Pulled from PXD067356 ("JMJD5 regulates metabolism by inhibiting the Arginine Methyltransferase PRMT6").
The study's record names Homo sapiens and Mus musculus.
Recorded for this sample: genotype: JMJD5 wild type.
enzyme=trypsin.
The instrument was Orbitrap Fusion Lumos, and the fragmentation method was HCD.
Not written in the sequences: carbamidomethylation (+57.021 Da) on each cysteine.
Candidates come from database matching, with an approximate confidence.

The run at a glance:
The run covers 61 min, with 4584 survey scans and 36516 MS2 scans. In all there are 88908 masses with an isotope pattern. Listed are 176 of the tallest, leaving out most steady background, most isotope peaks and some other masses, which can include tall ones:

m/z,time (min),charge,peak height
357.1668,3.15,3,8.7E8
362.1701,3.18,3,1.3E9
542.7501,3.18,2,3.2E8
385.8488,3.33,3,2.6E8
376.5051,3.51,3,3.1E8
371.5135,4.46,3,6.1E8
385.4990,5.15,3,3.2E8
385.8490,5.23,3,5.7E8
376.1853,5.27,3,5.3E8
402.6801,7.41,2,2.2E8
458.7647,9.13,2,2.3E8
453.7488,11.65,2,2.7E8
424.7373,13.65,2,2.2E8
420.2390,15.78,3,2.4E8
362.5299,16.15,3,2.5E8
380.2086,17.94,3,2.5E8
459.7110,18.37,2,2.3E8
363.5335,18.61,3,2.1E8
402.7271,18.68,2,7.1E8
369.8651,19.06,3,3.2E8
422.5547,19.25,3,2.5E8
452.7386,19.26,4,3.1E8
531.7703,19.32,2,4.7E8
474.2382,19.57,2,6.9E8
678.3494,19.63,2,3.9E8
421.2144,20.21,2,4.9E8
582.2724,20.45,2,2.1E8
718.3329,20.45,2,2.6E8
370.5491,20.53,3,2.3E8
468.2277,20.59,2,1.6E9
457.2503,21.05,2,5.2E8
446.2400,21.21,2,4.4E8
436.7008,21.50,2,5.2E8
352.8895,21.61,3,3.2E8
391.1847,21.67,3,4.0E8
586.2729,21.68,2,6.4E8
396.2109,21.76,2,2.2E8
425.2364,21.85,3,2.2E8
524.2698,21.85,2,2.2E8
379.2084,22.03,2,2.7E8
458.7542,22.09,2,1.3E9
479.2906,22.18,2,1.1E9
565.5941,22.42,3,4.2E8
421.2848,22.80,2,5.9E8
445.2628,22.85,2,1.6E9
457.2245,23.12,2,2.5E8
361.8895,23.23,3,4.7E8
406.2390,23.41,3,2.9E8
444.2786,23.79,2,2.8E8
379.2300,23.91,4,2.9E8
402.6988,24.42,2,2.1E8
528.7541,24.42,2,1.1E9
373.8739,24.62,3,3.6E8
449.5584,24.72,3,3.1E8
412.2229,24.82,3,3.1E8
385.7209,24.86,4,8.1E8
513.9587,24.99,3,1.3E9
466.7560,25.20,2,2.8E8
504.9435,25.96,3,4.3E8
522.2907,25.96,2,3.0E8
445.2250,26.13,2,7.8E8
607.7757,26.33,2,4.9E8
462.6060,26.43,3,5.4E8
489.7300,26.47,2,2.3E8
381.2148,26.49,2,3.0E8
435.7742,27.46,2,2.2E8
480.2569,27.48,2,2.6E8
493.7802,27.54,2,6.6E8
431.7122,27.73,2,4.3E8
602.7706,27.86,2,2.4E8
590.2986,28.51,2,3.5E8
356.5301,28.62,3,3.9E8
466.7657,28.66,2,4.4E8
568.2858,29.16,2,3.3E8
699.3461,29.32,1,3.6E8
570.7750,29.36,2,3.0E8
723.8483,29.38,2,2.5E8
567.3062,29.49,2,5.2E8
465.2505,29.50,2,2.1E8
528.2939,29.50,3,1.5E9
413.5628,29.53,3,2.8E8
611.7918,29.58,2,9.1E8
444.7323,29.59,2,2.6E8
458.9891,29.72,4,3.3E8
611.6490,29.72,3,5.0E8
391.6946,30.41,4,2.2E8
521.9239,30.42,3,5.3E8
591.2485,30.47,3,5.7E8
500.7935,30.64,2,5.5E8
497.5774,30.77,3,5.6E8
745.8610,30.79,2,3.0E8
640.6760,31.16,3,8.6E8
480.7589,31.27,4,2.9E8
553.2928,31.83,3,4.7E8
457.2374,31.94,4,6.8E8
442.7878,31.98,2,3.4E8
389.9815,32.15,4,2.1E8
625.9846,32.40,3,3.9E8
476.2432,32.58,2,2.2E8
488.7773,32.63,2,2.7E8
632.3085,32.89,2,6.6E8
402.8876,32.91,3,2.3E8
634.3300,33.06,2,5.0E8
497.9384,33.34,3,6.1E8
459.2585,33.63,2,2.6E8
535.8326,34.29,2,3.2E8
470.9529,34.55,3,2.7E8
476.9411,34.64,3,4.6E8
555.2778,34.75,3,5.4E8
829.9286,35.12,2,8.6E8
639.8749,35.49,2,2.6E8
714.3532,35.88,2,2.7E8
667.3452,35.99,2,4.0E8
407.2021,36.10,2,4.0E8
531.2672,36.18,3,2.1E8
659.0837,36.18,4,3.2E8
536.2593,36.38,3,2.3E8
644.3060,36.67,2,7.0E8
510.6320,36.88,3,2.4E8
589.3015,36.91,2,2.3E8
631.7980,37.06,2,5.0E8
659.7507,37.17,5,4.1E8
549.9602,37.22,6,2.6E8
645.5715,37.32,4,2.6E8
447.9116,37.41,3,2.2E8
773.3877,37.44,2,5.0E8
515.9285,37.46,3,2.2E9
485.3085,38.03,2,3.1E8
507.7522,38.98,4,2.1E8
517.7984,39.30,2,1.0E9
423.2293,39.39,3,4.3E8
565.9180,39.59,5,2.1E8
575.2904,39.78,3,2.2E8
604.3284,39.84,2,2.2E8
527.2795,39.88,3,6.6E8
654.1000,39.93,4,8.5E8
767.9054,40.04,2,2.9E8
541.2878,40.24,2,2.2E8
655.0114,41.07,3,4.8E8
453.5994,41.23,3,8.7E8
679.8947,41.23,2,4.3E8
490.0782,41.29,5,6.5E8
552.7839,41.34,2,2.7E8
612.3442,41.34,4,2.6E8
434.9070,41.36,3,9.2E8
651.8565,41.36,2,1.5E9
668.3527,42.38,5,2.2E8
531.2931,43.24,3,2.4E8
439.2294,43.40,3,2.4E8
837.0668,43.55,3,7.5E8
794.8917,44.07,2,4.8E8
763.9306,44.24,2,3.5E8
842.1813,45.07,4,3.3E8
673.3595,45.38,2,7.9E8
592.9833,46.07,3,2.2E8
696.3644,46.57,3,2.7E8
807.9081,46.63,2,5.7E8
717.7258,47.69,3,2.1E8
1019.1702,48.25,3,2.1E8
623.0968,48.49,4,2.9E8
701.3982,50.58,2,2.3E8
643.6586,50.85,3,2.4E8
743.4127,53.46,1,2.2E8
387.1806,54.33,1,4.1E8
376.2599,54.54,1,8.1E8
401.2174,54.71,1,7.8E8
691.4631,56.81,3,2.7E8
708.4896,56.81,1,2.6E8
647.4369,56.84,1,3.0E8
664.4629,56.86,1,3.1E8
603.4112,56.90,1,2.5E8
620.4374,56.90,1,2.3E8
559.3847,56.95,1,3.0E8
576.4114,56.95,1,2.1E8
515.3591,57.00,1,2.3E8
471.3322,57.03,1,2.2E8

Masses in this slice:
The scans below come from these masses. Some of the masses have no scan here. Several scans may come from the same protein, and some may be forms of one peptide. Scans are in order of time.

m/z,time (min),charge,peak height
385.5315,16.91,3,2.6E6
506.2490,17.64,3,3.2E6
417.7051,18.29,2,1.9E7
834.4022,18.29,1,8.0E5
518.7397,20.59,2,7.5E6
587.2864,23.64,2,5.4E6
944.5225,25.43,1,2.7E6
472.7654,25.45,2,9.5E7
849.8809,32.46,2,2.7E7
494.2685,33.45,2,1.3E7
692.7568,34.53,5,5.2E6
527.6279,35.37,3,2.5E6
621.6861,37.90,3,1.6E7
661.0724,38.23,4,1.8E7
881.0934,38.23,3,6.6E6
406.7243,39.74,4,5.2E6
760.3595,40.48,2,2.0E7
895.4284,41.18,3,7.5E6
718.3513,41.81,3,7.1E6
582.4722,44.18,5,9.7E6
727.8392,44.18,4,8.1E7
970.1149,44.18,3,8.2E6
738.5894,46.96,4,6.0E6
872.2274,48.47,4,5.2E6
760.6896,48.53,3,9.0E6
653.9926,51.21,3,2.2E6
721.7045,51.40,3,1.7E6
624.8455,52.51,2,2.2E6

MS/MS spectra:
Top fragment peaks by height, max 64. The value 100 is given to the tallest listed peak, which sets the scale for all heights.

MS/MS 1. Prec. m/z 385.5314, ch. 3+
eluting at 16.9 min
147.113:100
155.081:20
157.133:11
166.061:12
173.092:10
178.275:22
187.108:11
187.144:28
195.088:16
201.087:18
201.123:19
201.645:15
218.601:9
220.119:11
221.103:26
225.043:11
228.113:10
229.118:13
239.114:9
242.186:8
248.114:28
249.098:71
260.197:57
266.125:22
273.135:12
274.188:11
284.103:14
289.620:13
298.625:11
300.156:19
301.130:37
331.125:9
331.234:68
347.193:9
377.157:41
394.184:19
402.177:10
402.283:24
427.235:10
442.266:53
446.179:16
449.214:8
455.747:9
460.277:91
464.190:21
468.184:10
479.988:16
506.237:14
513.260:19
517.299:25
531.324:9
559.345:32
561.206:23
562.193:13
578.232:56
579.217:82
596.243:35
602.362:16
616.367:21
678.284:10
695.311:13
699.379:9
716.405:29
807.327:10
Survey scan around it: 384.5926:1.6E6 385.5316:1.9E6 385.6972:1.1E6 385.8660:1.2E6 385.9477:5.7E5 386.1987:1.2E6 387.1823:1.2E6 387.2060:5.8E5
Top candidate: QHQSDVEALK (prob. 0.99)
Peak assignments: 147.113: y1, 260.197: y2, 331.234: y3, 460.277: y4, 559.345: y5, 266.125: b2, 394.184: b3, 596.243: b5, 298.625: b5^2, 695.311: b6, 242.186: y2-H2O, 442.266: y4-H2O, 248.114: b2-H2O, 249.098: b2-NH3, 377.157: b3-NH3, 464.190: b4-NH3, 578.232: b5-H2O, 579.217: b5-NH3, 289.620: b5-H2O^2, 678.284: b6-NH3, 807.327: b7-NH3, 173.092: int. EA-CO, 201.087: int. EA, 201.123: int. VE-CO, 229.118: int. VE, 300.156: int. VEA, 331.125: int. QSD, 468.184: int. HQSD

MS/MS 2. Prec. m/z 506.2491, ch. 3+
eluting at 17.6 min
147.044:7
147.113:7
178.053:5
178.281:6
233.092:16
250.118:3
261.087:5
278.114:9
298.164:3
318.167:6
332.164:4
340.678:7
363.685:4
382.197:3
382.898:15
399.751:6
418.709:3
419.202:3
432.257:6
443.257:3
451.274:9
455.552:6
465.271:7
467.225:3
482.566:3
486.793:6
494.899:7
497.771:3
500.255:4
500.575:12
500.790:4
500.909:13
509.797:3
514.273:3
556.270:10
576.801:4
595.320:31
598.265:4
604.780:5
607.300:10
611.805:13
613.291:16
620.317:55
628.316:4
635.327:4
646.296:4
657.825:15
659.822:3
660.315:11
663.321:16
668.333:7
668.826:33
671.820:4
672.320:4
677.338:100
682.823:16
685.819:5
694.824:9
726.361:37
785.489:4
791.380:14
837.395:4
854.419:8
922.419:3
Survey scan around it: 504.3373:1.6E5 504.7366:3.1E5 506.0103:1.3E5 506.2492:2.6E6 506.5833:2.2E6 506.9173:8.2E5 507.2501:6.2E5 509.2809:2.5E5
Top candidate: YNSRAAQMYREK (prob. 0.99)
Peak assignments: 147.113: y1, 432.257: y3, 595.320: y4, 298.164: y4^2, 726.361: y5, 363.685: y5^2, 854.419: y6, 576.801: y9^2, 620.317: y10^2, 677.338: y11^2, 278.114: b2, 663.321: b6, 332.164: b6^2, 791.380: b7, 922.419: b8, 685.819: b11^2, 837.395: y6-NH3, 418.709: y6-H2O^2, 419.202: y6-NH3^2, 611.805: y10-NH3^2, 668.333: y11-H2O^2, 668.826: y11-NH3^2, 261.087: b2-NH3, 646.296: b6-NH3, 250.118: a2, 635.327: a6, 500.575: p-NH3^3, 500.909: p-NH3^3 13C

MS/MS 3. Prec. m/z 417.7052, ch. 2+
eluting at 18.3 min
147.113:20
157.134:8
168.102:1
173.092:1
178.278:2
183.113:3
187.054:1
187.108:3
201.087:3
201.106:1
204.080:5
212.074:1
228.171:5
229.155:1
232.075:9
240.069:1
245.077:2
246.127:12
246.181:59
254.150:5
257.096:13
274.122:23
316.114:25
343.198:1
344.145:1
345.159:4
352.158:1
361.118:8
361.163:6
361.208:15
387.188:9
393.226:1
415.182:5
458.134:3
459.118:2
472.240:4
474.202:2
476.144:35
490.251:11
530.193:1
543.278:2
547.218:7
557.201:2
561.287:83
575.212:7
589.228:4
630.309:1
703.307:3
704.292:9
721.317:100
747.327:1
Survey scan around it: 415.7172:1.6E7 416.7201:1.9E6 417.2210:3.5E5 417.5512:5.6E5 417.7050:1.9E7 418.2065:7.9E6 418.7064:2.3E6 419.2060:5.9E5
Top candidate: LCAEDVK (prob. 0.99)
Peak assignments: 147.113: y1, 246.181: y2, 361.208: y3, 490.251: y4, 561.287: y5, 721.317: y6, 361.163: y6^2, 274.122: b2, 345.159: b3, 474.202: b4, 589.228: b5, 228.171: y2-H2O, 229.155: y2-NH3, 343.198: y3-H2O, 472.240: y4-H2O, 543.278: y5-H2O, 703.307: y6-H2O, 704.292: y6-NH3, 352.158: y6-H2O^2, 246.127: a2, 173.092: int. AE-CO, 201.087: int. AE, 204.080: int. CA-CO, 232.075: int. CA, 245.077: int. ED, 316.114: int. AED, 344.145: int. EDV, 361.118: int. CAE, 415.182: int. AEDV, 476.144: int. CAED

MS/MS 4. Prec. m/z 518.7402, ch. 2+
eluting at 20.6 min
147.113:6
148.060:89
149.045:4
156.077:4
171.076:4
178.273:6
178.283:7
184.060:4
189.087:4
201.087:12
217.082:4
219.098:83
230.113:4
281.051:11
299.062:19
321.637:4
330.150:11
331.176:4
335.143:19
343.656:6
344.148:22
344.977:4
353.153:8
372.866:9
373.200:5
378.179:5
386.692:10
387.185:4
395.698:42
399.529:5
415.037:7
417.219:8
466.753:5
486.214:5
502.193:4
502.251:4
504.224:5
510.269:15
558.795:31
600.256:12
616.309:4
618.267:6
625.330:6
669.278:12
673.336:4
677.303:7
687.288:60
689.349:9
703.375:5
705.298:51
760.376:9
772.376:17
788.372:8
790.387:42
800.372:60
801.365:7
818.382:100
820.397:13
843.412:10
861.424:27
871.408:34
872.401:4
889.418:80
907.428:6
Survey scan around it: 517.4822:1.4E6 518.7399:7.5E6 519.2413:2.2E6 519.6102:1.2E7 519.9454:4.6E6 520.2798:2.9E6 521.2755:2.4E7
Top candidate: ESMRNSLAE (prob. 0.99)
Peak assignments: 148.060: y1, 219.098: y2, 820.397: y7, 907.428: y8, 217.082: b2, 504.224: b4, 618.267: b5, 705.298: b6, 353.153: b6^2, 818.382: b7, 889.418: b8, 201.087: y2-H2O, 486.214: b4-H2O, 600.256: b5-H2O, 687.288: b6-H2O, 344.148: b6-H2O^2, 800.372: b7-H2O, 871.408: b8-H2O, 872.401: b8-NH3, 189.087: a2, 677.303: a6, 790.387: a7, 861.424: a8

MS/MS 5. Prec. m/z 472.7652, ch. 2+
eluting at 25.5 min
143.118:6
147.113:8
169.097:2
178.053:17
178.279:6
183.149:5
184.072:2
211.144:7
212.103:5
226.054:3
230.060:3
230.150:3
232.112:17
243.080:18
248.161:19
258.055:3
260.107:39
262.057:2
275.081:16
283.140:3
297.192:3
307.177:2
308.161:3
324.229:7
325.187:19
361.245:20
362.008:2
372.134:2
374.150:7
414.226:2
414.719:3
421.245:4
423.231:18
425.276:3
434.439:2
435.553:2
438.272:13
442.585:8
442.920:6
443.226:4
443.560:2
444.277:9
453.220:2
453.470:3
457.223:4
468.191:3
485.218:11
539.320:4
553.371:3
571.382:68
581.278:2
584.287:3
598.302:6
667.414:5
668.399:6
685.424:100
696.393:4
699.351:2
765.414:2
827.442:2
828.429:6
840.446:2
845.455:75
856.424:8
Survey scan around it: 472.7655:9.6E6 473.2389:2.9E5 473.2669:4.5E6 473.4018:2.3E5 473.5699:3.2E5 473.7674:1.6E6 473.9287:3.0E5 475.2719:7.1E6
Top candidate: VCNPIITK (prob. 0.99)
Peak assignments: 147.113: y1, 248.161: y2, 361.245: y3, 571.382: y5, 685.424: y6, 845.455: y7, 423.231: y7^2, 260.107: b2, 374.150: b3, 584.287: b5, 230.150: y2-H2O, 553.371: y5-H2O, 667.414: y6-H2O, 668.399: y6-NH3, 827.442: y7-H2O, 828.429: y7-NH3, 414.226: y7-H2O^2, 414.719: y7-NH3^2, 232.112: a2, 183.149: int. PI-CO, 211.144: int. PI, 212.103: int. NP, 275.081: int. CN, 324.229: int. PII, 325.187: int. NPI, 372.134: int. CNP, 425.276: int. PIIT, 438.272: int. NPII, 485.218: int. CNPI

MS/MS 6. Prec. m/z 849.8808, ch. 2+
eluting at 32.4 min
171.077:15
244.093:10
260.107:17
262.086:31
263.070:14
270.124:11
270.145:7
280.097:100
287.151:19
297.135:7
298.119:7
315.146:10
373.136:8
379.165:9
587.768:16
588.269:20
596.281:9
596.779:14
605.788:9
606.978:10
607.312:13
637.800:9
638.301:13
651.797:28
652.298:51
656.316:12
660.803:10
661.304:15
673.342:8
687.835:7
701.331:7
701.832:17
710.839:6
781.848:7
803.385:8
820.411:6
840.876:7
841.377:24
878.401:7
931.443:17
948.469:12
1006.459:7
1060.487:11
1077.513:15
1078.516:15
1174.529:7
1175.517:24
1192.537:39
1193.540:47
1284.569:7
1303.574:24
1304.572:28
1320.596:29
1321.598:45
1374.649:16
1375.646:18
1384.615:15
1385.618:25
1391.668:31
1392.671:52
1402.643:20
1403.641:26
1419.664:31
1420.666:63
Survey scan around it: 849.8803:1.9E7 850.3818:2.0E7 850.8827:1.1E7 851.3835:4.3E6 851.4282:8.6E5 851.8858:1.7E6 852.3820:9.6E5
Top candidate: QWTTRFQEDQVCT (prob. 0.99)
Peak assignments: 280.097: y2, 379.165: y3, 1384.615: y11, 315.146: b2, 673.342: b5, 820.411: b6, 948.469: b7, 1077.513: b8, 1192.537: b9, 1320.596: b10, 660.803: b10^2, 1419.664: b11, 262.086: y2-H2O, 297.135: b2-H2O, 298.119: b2-NH3, 656.316: b5-NH3, 803.385: b6-NH3, 931.443: b7-NH3, 1060.487: b8-NH3, 1174.529: b9-H2O, 1175.517: b9-NH3, 587.768: b9-H2O^2, 1303.574: b10-NH3, 651.797: b10-H2O^2, 1402.643: b11-NH3, 701.331: b11-H2O^2, 287.151: a2, 1391.668: a11, 840.876: p-H2O^2, 244.093: int. DQ, 260.107: int. VC, 373.136: int. QED, 588.269: b9-H2O^2 13C, 661.304: b10^2 13C, 1078.516: b8 13C, 1193.540: b9 13C, 1304.572: b10-NH3 13C, 1321.598: b10 13C, 1385.618: y11 13C, 1392.671: a11 13C, 1403.641: b11-NH3 13C

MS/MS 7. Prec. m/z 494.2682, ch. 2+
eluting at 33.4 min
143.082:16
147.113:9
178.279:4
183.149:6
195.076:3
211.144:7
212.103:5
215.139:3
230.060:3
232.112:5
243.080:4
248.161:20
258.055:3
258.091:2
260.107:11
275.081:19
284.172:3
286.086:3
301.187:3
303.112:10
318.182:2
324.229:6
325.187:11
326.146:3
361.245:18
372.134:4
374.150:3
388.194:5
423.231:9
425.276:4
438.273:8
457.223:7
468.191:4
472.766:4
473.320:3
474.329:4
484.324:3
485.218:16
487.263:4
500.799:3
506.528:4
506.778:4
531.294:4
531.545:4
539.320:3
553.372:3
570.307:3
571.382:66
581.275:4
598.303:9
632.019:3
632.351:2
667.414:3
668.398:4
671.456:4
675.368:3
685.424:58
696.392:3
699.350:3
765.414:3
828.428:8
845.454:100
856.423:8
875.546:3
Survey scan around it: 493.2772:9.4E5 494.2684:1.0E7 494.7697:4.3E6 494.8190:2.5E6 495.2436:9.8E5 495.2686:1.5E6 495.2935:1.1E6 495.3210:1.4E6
Relative to scan 5, the neutral mass is about 43.01 Da heavier. Recurring here: scan 5's y1, y2, y3, y5, y6, y7 and y7^2. Moved by the same mass: scan 5's b2 to 303.112.
Top candidate: [Carbamyl]-VCNPIITK (prob. 0.75) / other (prob. 0.25)
Peak assignments: 147.113: y1, 248.161: y2, 361.245: y3, 474.329: y4, 571.382: y5, 685.424: y6, 845.454: y7, 423.231: y7^2, 143.082: b1, 303.112: b2, 553.372: y5-H2O, 667.414: y6-H2O, 668.398: y6-NH3, 828.428: y7-NH3, 183.149: int. PI-CO, 211.144: int. PI, 212.103: int. NP, 215.139: int. IT, 275.081: int. CN, 324.229: int. PII, 325.187: int. NPI, 372.134: int. CNP, 425.276: int. PIIT, 438.273: int. NPII, 485.218: int. CNPI

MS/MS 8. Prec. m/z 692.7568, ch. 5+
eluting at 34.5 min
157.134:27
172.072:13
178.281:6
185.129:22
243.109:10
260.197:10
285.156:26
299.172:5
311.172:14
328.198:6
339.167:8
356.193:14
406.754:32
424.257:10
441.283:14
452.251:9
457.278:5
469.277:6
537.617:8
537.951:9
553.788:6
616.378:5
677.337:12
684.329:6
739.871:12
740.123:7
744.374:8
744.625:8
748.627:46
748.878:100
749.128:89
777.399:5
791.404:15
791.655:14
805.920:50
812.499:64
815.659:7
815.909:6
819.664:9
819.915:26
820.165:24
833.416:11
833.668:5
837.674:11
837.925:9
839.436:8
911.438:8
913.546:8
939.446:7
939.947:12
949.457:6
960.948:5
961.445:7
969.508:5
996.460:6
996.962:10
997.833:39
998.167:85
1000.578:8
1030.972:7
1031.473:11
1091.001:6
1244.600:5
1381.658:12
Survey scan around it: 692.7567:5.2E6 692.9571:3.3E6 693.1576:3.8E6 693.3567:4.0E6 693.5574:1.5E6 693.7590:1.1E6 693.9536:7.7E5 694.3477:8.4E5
Top candidate: LANGLPLGRAAGTDSFNGHPPQGCASTPVARELK (prob. 0.90)
Peak assignments: 260.197: y2, 616.378: y5, 812.499: y7, 406.754: y7^2, 913.546: y8, 457.278: y8^2, 1000.578: y9, 805.920: y15^2, 537.617: y15^3, 997.833: y29^3, 185.129: b2, 299.172: b3, 356.193: b4, 469.277: b5, 748.878: y14-NH3^2, 339.167: b4-NH3, 452.251: b5-NH3, 819.915: b17-NH3^2, 157.134: a2, 328.198: a4, 441.283: a5, 172.072: int. NG, 243.109: int. ANG, 285.156: int. NGL, 537.951: y15^3 13C, 998.167: y29^3 13C

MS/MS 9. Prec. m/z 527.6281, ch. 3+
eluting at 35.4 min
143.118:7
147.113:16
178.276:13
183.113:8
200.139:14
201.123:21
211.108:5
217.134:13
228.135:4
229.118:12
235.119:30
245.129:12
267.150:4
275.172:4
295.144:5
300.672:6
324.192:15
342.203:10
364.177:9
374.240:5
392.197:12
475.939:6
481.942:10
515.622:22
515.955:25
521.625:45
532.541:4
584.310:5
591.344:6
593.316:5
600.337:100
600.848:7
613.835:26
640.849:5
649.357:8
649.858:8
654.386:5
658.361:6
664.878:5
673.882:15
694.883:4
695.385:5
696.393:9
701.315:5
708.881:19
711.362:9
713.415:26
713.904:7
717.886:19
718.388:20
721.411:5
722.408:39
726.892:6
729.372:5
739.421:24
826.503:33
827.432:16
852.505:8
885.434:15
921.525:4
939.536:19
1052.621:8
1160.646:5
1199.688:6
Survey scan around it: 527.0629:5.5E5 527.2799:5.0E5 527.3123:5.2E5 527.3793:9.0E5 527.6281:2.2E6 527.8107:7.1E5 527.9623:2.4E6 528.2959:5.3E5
Top candidate: HPFFLSLGERIHK (prob. 0.99)
Peak assignments: 147.113: y1, 739.421: y6, 852.505: y7, 939.536: y8, 1052.621: y9, 1199.688: y10, 673.882: y11^2, 722.408: y12^2, 481.942: y12^3, 235.119: b2, 729.372: b6, 649.357: b11^2, 717.886: b12^2, 721.411: y6-H2O, 921.525: y8-H2O, 591.344: y10-H2O^2, 664.878: y11-H2O^2, 364.177: b3-H2O, 711.362: b6-H2O, 640.849: b11-NH3^2, 708.881: b12-H2O^2, 521.625: p-H2O^3, 183.113: int. LS-H2O, 201.123: int. LS, 217.134: int. PF-CO, 245.129: int. PF, 267.150: int. FF-CO, 295.144: int. FF, 392.197: int. PFF, 649.858: b11^2 13C, 718.388: b12^2 13C

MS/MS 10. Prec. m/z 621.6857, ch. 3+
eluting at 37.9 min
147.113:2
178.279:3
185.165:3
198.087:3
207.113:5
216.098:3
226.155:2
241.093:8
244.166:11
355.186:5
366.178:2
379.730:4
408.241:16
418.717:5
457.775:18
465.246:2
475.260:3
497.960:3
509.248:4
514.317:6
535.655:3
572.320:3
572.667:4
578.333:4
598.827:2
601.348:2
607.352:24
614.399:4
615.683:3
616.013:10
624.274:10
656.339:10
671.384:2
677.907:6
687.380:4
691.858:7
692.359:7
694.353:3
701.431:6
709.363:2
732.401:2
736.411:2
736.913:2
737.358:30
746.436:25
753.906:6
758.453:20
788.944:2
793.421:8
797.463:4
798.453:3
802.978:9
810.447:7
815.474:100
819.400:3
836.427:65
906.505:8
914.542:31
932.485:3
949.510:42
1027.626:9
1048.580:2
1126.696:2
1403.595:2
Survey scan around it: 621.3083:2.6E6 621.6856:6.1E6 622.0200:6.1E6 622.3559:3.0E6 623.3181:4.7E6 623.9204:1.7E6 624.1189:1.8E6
Top candidate: [Carbamyl]-SQIHDIVLVGGSTRIPK (prob. 0.80) / other (prob. 0.20)
Peak assignments: 147.113: y1, 244.166: y2, 614.399: y5, 701.431: y6, 758.453: y7, 379.730: y7^2, 815.474: y8, 408.241: y8^2, 914.542: y9, 457.775: y9^2, 1027.626: y10, 514.317: y10^2, 1126.696: y11, 677.907: y13^2, 746.436: y14^2, 497.960: y14^3, 802.978: y15^2, 535.655: y15^3, 509.248: b4, 624.274: b5, 737.358: b6, 836.427: b7, 418.717: b7^2, 949.510: b8, 475.260: b8^2, 1048.580: b9, 753.906: b14^2, 810.447: b15^2, 226.155: y2-H2O, 797.463: y8-H2O, 798.453: y8-NH3, 241.093: b2-H2O, 819.400: b7-NH3, 932.485: b8-NH3, 709.363: a6, 615.683: p-H2O^3, 616.013: p-NH3^3, 366.178: int. IHD, 465.246: int. HDIV

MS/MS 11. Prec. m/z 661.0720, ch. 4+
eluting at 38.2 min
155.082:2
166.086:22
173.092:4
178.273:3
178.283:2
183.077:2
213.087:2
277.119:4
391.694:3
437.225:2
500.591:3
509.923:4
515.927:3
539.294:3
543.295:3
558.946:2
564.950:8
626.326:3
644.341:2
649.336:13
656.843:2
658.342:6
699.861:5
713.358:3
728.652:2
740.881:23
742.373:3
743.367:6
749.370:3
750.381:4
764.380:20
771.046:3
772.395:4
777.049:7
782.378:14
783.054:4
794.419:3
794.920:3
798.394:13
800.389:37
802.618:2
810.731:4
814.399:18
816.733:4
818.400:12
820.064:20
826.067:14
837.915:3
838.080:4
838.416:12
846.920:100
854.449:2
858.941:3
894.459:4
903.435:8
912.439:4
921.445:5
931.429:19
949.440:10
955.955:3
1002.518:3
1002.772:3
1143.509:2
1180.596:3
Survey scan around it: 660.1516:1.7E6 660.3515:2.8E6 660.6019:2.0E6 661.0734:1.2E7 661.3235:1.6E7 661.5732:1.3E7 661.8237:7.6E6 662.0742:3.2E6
Top candidate: EASLRSSSMPDSGRPAFRVVDTEF (prob. 0.99)
Peak assignments: 166.086: y1, 1180.596: y10, 740.881: y13^2, 798.394: y14^2, 846.920: y15^2, 564.950: y15^3, 912.439: y16^2, 955.955: y17^2, 814.399: y22^3, 838.080: y23^3, 644.341: b6, 818.400: b8, 949.440: b9, 749.370: b21^3, 783.054: b22^3, 826.067: b23^3, 277.119: y2-H2O, 837.915: y15-H2O^2, 903.435: y16-H2O^2, 183.077: b2-H2O, 539.294: b5-H2O, 626.326: b6-H2O, 713.358: b7-H2O, 800.389: b8-H2O, 931.429: b9-H2O, 1143.509: b11-H2O, 173.092: a2, 921.445: a9, 213.087: int. PD

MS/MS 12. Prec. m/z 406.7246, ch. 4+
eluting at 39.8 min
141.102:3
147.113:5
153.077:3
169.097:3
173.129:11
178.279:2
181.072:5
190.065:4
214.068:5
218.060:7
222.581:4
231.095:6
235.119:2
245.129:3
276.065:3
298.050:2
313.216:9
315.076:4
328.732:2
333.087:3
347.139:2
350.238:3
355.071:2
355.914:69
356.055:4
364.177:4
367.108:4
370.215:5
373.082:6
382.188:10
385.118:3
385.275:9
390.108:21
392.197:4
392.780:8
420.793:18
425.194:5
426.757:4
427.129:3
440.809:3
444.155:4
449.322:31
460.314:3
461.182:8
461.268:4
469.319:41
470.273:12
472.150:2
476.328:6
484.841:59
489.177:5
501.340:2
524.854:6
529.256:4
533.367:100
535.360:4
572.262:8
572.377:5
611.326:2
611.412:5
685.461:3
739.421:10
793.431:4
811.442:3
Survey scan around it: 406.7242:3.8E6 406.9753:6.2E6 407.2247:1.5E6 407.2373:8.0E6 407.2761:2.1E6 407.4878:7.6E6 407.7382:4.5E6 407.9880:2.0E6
Top candidate: [Carbamyl]-HPFFLSLGERIHK (prob. 0.25) / other (prob. 0.75)
Peak assignments: 147.113: y1, 739.421: y6, 370.215: y6^2, 426.757: y7^2, 470.273: y8^2, 181.072: b1, 425.194: b3, 572.262: b4, 461.268: y8-H2O^2, 153.077: a1

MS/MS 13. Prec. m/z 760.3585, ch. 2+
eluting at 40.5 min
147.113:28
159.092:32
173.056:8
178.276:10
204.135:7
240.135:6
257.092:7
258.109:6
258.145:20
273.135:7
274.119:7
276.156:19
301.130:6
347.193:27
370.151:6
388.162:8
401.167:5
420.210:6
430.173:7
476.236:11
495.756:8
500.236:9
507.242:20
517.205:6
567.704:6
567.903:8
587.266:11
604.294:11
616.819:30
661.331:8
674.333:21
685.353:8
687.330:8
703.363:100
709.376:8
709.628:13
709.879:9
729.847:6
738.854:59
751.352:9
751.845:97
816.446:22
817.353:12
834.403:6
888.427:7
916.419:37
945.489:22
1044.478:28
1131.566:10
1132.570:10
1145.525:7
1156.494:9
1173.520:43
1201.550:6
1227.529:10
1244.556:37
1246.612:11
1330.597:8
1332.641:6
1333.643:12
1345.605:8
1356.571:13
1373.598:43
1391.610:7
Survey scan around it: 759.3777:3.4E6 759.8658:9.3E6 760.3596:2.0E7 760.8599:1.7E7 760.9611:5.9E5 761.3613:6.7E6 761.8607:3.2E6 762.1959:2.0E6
Top candidate: [Carbamyl]-EDIERMVQEAEK (prob. 0.90)
Peak assignments: 147.113: y1, 276.156: y2, 347.193: y3, 476.236: y4, 604.294: y5, 703.363: y6, 834.403: y7, 495.756: y8^2, 616.819: y10^2, 674.333: y11^2, 173.056: b1, 401.167: b3, 817.353: b6, 916.419: b7, 1044.478: b8, 1173.520: b9, 587.266: b9^2, 1244.556: b10, 1373.598: b11, 258.145: y2-H2O, 685.353: y6-H2O, 1156.494: b9-NH3, 1227.529: b10-NH3, 1356.571: b11-NH3, 888.427: a7, 1145.525: a9, 1345.605: a11, 751.352: p-H2O^2, 751.845: p-NH3^2, 258.109: int. QE

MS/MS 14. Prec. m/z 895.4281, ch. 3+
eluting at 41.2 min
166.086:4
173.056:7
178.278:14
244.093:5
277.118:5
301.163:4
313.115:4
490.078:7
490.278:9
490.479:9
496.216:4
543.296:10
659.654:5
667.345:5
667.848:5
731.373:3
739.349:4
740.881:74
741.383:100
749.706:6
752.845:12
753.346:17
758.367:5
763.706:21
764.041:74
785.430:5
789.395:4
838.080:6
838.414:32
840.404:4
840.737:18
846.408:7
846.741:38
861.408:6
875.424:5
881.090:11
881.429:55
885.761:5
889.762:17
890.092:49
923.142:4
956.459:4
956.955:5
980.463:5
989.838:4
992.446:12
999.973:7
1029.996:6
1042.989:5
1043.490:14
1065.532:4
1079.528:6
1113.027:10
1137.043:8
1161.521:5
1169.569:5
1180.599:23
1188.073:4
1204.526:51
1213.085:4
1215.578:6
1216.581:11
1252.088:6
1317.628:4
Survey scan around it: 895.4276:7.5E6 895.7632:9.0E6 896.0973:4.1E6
Top candidate: [Carbamyl]-EASLRSSSMPDSGRPAFRVVDTEF (prob. 0.40) / other (prob. 0.60)
Peak assignments: 166.086: y1, 1180.599: y10, 740.881: y13^2, 1042.989: y19^2, 838.080: y23^3, 173.056: b1, 244.093: b2, 861.408: b8, 992.446: b9, 1204.526: b11, 752.845: b14^2, 277.118: y2-H2O, 1065.532: y9-H2O, 789.395: y14-H2O^2, 838.414: y15-NH3^2, 313.115: b3-H2O, 889.762: p-NH3^3, 301.163: int. SGR, 741.383: y13^2 13C, 753.346: b14^2 13C, 890.092: p-NH3^3 13C

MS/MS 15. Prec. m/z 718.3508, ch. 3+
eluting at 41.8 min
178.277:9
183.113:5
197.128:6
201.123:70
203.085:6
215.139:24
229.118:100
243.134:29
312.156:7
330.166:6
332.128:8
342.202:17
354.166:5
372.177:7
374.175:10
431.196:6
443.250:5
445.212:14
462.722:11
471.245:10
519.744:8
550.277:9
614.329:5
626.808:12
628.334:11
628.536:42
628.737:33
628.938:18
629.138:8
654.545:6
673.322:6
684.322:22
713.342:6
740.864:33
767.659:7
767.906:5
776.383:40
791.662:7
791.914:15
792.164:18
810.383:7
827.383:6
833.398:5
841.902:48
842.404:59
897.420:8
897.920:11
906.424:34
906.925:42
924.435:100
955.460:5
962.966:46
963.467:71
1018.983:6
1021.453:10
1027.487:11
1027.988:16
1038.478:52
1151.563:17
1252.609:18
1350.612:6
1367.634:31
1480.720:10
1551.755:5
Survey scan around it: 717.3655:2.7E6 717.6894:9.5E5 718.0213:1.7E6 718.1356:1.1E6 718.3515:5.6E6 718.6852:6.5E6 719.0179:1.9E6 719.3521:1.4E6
Top candidate: VELEMAIDTLNPNYCRSK (prob. 0.99)
Peak assignments: 550.277: y4, 713.342: y5, 827.383: y6, 924.435: y7, 462.722: y7^2, 1038.478: y8, 519.744: y8^2, 1151.563: y9, 1252.609: y10, 626.808: y10^2, 1367.634: y11, 684.322: y11^2, 1480.720: y12, 740.864: y12^2, 1551.755: y13, 776.383: y13^2, 841.902: y14^2, 906.424: y15^2, 962.966: y16^2, 1027.487: y17^2, 229.118: b2, 342.202: b3, 471.245: b4, 673.322: b6, 1021.453: y8-NH3, 1350.612: y11-NH3, 897.420: y15-H2O^2, 897.920: y15-NH3^2, 1018.983: y17-NH3^2, 201.123: a2, 443.250: a4, 197.128: int. TL-H2O, 203.085: int. MA, 215.139: int. TL, 243.134: int. EL, 312.156: int. IDT-H2O, 330.166: int. IDT, 332.128: int. EMA, 354.166: int. ELE-H2O, 372.177: int. ELE, 374.175: int. LEM, 431.196: int. MAID, 445.212: int. LEMA, 842.404: y14^2 13C, 906.925: y15^2 13C, 963.467: y16^2 13C, 1027.988: y17^2 13C

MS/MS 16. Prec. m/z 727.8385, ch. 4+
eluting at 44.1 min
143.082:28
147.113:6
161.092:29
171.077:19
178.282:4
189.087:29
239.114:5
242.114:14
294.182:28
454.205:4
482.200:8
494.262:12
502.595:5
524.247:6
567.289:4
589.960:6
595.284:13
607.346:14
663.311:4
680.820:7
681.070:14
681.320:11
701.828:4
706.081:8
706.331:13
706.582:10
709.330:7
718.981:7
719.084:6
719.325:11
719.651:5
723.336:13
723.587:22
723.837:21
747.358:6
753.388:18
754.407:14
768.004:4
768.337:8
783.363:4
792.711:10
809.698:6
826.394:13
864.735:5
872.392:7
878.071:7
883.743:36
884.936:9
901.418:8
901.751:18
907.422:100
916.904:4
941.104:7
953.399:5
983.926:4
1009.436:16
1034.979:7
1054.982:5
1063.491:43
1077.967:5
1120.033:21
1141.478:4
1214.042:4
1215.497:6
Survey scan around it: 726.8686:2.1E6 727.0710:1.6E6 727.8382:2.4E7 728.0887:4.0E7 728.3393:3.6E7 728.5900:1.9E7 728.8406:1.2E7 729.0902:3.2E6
Top candidate: STAGDTHLGGEDFDNRMVNHFIAEFK (prob. 0.99)
Peak assignments: 147.113: y1, 294.182: y2, 494.262: y4, 607.346: y5, 754.407: y6, 753.388: y12^2, 502.595: y12^3, 589.960: y14^3, 1034.979: y17^2, 1063.491: y18^2, 709.330: y18^3, 1120.033: y19^2, 792.711: y20^3, 826.394: y21^3, 864.735: y22^3, 883.743: y23^3, 907.422: y24^3, 680.820: y24^4, 941.104: y25^3, 706.081: y25^4, 189.087: b2, 783.363: b8, 1141.478: b12, 1009.436: b19^2, 1077.967: b20^2, 718.981: b20^3, 768.004: b21^3, 872.392: b24^3, 1054.982: y18-NH3^2, 171.077: b2-H2O, 242.114: b3-H2O, 161.092: a2, 723.336: p-H2O^4, 723.587: p-NH3^4, 239.114: int. TH, 681.070: y24^4 13C, 681.320: y24^4 13C2, 706.331: y25^4 13C, 706.582: y25^4 13C2, 723.837: p-NH3^4 13C, 768.337: b21^3 13C

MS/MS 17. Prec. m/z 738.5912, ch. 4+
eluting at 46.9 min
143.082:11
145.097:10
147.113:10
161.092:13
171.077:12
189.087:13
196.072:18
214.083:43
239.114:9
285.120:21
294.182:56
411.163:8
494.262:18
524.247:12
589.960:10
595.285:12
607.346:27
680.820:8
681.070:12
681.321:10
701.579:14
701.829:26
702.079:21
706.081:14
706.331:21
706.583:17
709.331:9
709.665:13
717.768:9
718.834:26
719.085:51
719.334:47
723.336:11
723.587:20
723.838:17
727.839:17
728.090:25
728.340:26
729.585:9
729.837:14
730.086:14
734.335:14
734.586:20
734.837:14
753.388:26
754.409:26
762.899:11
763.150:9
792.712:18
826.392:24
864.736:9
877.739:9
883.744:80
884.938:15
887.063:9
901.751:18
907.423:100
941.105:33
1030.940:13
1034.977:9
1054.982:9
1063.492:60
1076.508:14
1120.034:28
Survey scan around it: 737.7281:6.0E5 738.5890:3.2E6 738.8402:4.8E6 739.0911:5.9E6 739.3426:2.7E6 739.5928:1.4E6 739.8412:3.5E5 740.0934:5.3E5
Compared with scan 16, the neutral mass is about 43.01 Da heavier. Shared peaks include scan 16's y20^3, y21^3, y22^3, y23^3, y24^3, y24^4, y25^3 and y25^4. Shifted by that mass, divided by the ion's charge: that scan's b19^2 to 1030.940.
Top candidate: [Carbamyl]-STAGDTHLGGEDFDNRMVNHFIAEFK (prob. 0.70) / other (prob. 0.30)
Peak assignments: 147.113: y1, 294.182: y2, 494.262: y4, 607.346: y5, 754.409: y6, 753.388: y12^2, 589.960: y14^3, 1034.977: y17^2, 1063.492: y18^2, 709.331: y18^3, 1120.034: y19^2, 792.712: y20^3, 826.392: y21^3, 864.736: y22^3, 883.744: y23^3, 907.423: y24^3, 680.820: y24^4, 941.105: y25^3, 706.081: y25^4, 1030.940: b19^2, 1054.982: y18-NH3^2, 214.083: b2-H2O, 285.120: b3-H2O, 734.335: p-NH3^4, 239.114: int. TH, 411.163: int. GDTH, 681.070: y24^4 13C, 681.321: y24^4 13C2, 706.331: y25^4 13C, 706.583: y25^4 13C2, 709.665: y18^3 13C, 734.586: p-NH3^4 13C, 734.837: p-NH3^4 13C2

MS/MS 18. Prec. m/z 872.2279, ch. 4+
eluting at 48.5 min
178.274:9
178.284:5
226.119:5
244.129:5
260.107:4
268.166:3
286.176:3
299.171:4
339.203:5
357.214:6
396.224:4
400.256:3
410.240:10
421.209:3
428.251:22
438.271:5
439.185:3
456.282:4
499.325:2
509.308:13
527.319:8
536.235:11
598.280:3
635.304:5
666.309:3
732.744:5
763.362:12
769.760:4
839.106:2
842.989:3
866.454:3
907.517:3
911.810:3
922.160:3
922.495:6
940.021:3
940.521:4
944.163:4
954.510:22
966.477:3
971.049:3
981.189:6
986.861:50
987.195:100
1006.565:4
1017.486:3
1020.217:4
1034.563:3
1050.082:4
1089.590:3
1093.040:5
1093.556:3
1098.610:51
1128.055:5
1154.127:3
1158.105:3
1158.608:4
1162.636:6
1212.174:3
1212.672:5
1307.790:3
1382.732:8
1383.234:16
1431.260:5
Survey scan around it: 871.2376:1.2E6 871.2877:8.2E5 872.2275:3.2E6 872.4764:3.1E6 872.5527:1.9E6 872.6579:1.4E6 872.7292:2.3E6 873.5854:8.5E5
Top candidate: AATLAVPPPEDVQPSAQQLELLELEMRARAIK at M+1 (prob. 0.90)
Peak assignments: 842.989: y14^2, 971.049: y16^2, 1006.565: y17^2, 1050.082: y18^2, 1098.610: y19^2, 732.744: y19^3, 1162.636: y20^2, 1212.174: y21^2, 1382.732: y24^2, 922.160: y24^3, 1431.260: y25^2, 954.510: y25^3, 986.861: y26^3, 244.129: b3, 357.214: b4, 428.251: b5, 527.319: b6, 1154.127: y20-NH3^2, 226.119: b3-H2O, 339.203: b4-H2O, 410.240: b5-H2O, 509.308: b6-H2O, 400.256: a5, 499.325: a6, 268.166: int. AVP, 286.176: int. ATL, 421.209: int. PPPE, 439.185: int. PPED, 536.235: int. PPPED, 635.304: int. PPPEDV, 666.309: int. PPEDVQ, 922.495: y24^3 13C, 987.195: y26^3 13C, 1212.672: y21^2 13C, 1383.234: y24^2 13C

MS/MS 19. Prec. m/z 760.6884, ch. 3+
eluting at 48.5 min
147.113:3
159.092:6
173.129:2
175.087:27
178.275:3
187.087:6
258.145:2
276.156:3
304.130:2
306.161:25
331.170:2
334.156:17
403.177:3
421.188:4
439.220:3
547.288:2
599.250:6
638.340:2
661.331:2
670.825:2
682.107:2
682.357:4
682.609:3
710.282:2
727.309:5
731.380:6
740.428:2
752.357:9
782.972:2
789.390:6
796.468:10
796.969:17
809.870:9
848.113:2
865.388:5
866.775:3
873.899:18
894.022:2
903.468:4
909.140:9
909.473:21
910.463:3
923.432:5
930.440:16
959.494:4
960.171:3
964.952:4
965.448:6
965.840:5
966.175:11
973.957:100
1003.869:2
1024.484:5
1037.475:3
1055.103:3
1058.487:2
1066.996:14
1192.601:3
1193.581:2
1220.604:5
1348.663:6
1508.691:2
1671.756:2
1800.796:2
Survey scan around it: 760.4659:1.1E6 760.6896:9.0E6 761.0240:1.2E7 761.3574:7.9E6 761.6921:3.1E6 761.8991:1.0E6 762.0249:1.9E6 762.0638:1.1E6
Top candidate: FWSLQDYFRNPVQCYEK (prob. 0.99)
Peak assignments: 147.113: y1, 276.156: y2, 439.220: y3, 599.250: y4, 727.309: y5, 923.432: y7, 1037.475: y8, 1193.581: y9, 670.825: y10^2, 752.357: y11^2, 809.870: y12^2, 873.899: y13^2, 930.440: y14^2, 973.957: y15^2, 1066.996: y16^2, 334.156: b2, 421.188: b3, 258.145: y2-H2O, 710.282: y5-NH3, 865.388: y13-NH3^2, 964.952: y15-H2O^2, 965.448: y15-NH3^2, 403.177: b3-H2O, 306.161: a2, 159.092: imm(W)

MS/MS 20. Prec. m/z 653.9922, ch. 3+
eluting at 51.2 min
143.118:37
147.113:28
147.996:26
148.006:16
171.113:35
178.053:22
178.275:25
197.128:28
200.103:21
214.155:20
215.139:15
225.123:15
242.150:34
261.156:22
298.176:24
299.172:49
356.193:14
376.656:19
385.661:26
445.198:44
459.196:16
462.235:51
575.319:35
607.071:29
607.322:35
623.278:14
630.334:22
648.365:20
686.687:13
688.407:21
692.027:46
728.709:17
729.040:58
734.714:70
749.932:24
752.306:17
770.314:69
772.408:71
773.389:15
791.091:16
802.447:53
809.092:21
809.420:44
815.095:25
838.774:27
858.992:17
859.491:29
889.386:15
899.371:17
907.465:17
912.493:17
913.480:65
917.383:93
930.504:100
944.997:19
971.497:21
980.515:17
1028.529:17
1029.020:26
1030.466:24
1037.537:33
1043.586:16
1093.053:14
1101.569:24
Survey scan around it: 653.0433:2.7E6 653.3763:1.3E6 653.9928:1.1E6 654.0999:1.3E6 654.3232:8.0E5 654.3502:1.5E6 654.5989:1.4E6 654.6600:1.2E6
Top candidate: EEHLNM[Oxidation]FIQNLLWEK (prob. 0.99)
Peak assignments: 147.113: y1, 462.235: y3, 575.319: y4, 688.407: y5, 802.447: y6, 930.504: y7, 1043.586: y8, 623.278: b5, 770.314: b6, 385.661: b6^2, 917.383: b7, 459.196: b7^2, 1030.466: b8, 912.493: y7-H2O, 913.480: y7-NH3, 752.306: b6-H2O, 376.656: b6-H2O^2, 899.371: b7-H2O, 889.386: a7, 356.193: int. IQN

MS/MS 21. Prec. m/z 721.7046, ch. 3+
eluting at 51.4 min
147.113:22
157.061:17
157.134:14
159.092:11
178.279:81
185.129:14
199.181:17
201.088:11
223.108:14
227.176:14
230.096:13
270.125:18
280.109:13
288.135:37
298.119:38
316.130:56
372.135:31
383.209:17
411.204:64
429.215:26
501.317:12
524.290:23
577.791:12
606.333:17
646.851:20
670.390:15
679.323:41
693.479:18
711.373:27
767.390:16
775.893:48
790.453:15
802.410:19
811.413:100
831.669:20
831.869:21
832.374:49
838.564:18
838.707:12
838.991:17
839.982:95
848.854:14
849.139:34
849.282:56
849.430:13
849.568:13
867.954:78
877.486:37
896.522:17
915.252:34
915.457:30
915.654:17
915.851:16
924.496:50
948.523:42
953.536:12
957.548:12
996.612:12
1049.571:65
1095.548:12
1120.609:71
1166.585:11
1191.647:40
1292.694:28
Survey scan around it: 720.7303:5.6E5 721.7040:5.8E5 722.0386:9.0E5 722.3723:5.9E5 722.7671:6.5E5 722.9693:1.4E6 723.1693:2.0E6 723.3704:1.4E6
Top candidate: EWLLAEETAATASAIEAMKK (prob. 0.99)
Peak assignments: 147.113: y1, 606.333: y5, 790.453: y7, 877.486: y8, 948.523: y9, 1049.571: y10, 1120.609: y11, 1191.647: y12, 1292.694: y13, 646.851: y13^2, 711.373: y14^2, 775.893: y15^2, 811.413: y16^2, 867.954: y17^2, 924.496: y18^2, 316.130: b2, 429.215: b3, 802.410: y16-H2O^2, 298.119: b2-H2O, 411.204: b3-H2O, 524.290: b4-H2O, 288.135: a2, 157.134: int. LA-CO, 185.129: int. LA, 199.181: int. LL-CO, 201.088: int. AE, 227.176: int. LL, 159.092: imm(W)

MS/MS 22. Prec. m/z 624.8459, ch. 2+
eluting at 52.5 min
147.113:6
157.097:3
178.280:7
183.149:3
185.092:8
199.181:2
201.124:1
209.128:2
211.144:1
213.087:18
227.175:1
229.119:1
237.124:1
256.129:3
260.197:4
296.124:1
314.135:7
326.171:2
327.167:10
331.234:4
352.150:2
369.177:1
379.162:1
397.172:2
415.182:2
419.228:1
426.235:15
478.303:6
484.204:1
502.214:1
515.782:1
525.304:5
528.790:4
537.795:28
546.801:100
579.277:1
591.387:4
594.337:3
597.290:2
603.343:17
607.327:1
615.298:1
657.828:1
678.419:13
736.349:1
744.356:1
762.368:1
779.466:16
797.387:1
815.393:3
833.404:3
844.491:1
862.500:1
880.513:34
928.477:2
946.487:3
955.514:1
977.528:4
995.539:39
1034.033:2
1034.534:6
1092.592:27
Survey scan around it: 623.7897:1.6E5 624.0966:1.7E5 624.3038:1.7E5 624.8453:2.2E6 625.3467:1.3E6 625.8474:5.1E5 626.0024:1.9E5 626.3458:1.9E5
Top candidate: [Carbamyl]-LPDTTSIFALK (prob. 0.80) / other (prob. 0.20)
Peak assignments: 147.113: y1, 260.197: y2, 331.234: y3, 478.303: y4, 591.387: y5, 678.419: y6, 779.466: y7, 880.513: y8, 995.539: y9, 1092.592: y10, 546.801: y10^2, 157.097: b1, 369.177: b3, 862.500: y8-H2O, 977.528: y9-H2O, 537.795: y10-H2O^2, 185.092: int. PD-CO, 201.124: int. SI, 213.087: int. PD, 296.124: int. PDT-H2O, 314.135: int. PDT, 415.182: int. PDTT, 419.228: int. SIFA, 502.214: int. PDTTS, 615.298: int. PDTTSI

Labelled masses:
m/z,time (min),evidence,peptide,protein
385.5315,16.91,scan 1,QHQSDVEALK,TRIOBP
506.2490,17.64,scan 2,YNSRAAQMYREK,ARFGAP2
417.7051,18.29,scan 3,LCAEDVK,POLR3E
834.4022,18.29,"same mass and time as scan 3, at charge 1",LCAEDVK,POLR3E
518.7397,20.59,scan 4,ESMRNSLAE,TRIOBP
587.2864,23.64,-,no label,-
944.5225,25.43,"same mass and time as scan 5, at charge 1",VCNPIITK,HSPA8
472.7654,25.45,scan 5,VCNPIITK,HSPA8
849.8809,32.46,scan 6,QWTTRFQEDQVCT,ZNG1A
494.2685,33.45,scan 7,[Carbamyl]-VCNPIITK (uncertain),"HSPA8, if the peptide is right"
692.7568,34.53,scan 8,LANGLPLGRAAGTDSFNGHPPQGCASTPVARELK,POLR3E
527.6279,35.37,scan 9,HPFFLSLGERIHK,CDK16
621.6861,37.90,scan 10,[Carbamyl]-SQIHDIVLVGGSTRIPK (uncertain),"HSPA8, if the peptide is right"
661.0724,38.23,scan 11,EASLRSSSMPDSGRPAFRVVDTEF,CDK16
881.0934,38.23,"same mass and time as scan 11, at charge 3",EASLRSSSMPDSGRPAFRVVDTEF,CDK16
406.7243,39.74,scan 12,[Carbamyl]-HPFFLSLGERIHK (only a guess),"CDK16, if the peptide is right"
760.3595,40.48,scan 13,[Carbamyl]-EDIERMVQEAEK,HSPA8
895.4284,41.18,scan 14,[Carbamyl]-EASLRSSSMPDSGRPAFRVVDTEF (only a guess),"CDK16, if the peptide is right"
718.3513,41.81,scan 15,VELEMAIDTLNPNYCRSK,POLR3E
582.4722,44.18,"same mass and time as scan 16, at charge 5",STAGDTHLGGEDFDNRMVNHFIAEFK,HSPA8
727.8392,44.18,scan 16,STAGDTHLGGEDFDNRMVNHFIAEFK,HSPA8
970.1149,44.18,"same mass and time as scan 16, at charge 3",STAGDTHLGGEDFDNRMVNHFIAEFK,HSPA8
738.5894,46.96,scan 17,[Carbamyl]-STAGDTHLGGEDFDNRMVNHFIAEFK (uncertain),"HSPA8, if the peptide is right"
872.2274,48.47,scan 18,AATLAVPPPEDVQPSAQQLELLELEMRARAIK at M+1,CAAP1
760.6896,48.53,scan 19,FWSLQDYFRNPVQCYEK,THOC1
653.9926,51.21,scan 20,EEHLNM[Oxidation]FIQNLLWEK,ZNG1A (or a close relative)
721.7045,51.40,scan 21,EWLLAEETAATASAIEAMKK,TRIOBP
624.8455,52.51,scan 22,[Carbamyl]-LPDTTSIFALK (uncertain),"CDK16, if the peptide is right"

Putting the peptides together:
- Scans 1, 4 and 21: 3 peptides of TRIO and F-actin-binding protein (TRIOBP, Q9H2D6). These scans cover residues 2145-2164, 2190-2199 and 2357-2365 of its 2365 residues.
- Scans 3, 8 and 15: 3 peptides of DNA-directed RNA polymerase III subunit RPC5 (POLR3E, Q9NVU0). These scans cover residues 56-73, 377-383 and 530-563 of its 708 residues.
- Scans 5, 13 and 16: 3 peptides of Heat shock cognate 71 kDa protein (HSPA8, P11142). These scans cover residues 221-246, 513-524 and 602-609 of its 646 residues. Scans 7, 10 and 17 may belong here too.
- Scans 6 and 20: 2 peptides of Zinc-regulated GTPase metalloprotein activator 1A (ZNG1A, Q9BRT8). These scans cover residues 287-301 and 383-395 of its 395 residues. 1 of the peptides could also come from a close relative.
- Scans 9 and 11: 2 peptides of Cyclin-dependent kinase 16 (CDK16, Q00536). These scans cover residues 443-455 and 473-496 of its 496 residues. Scans 12, 14 and 22 may belong here too.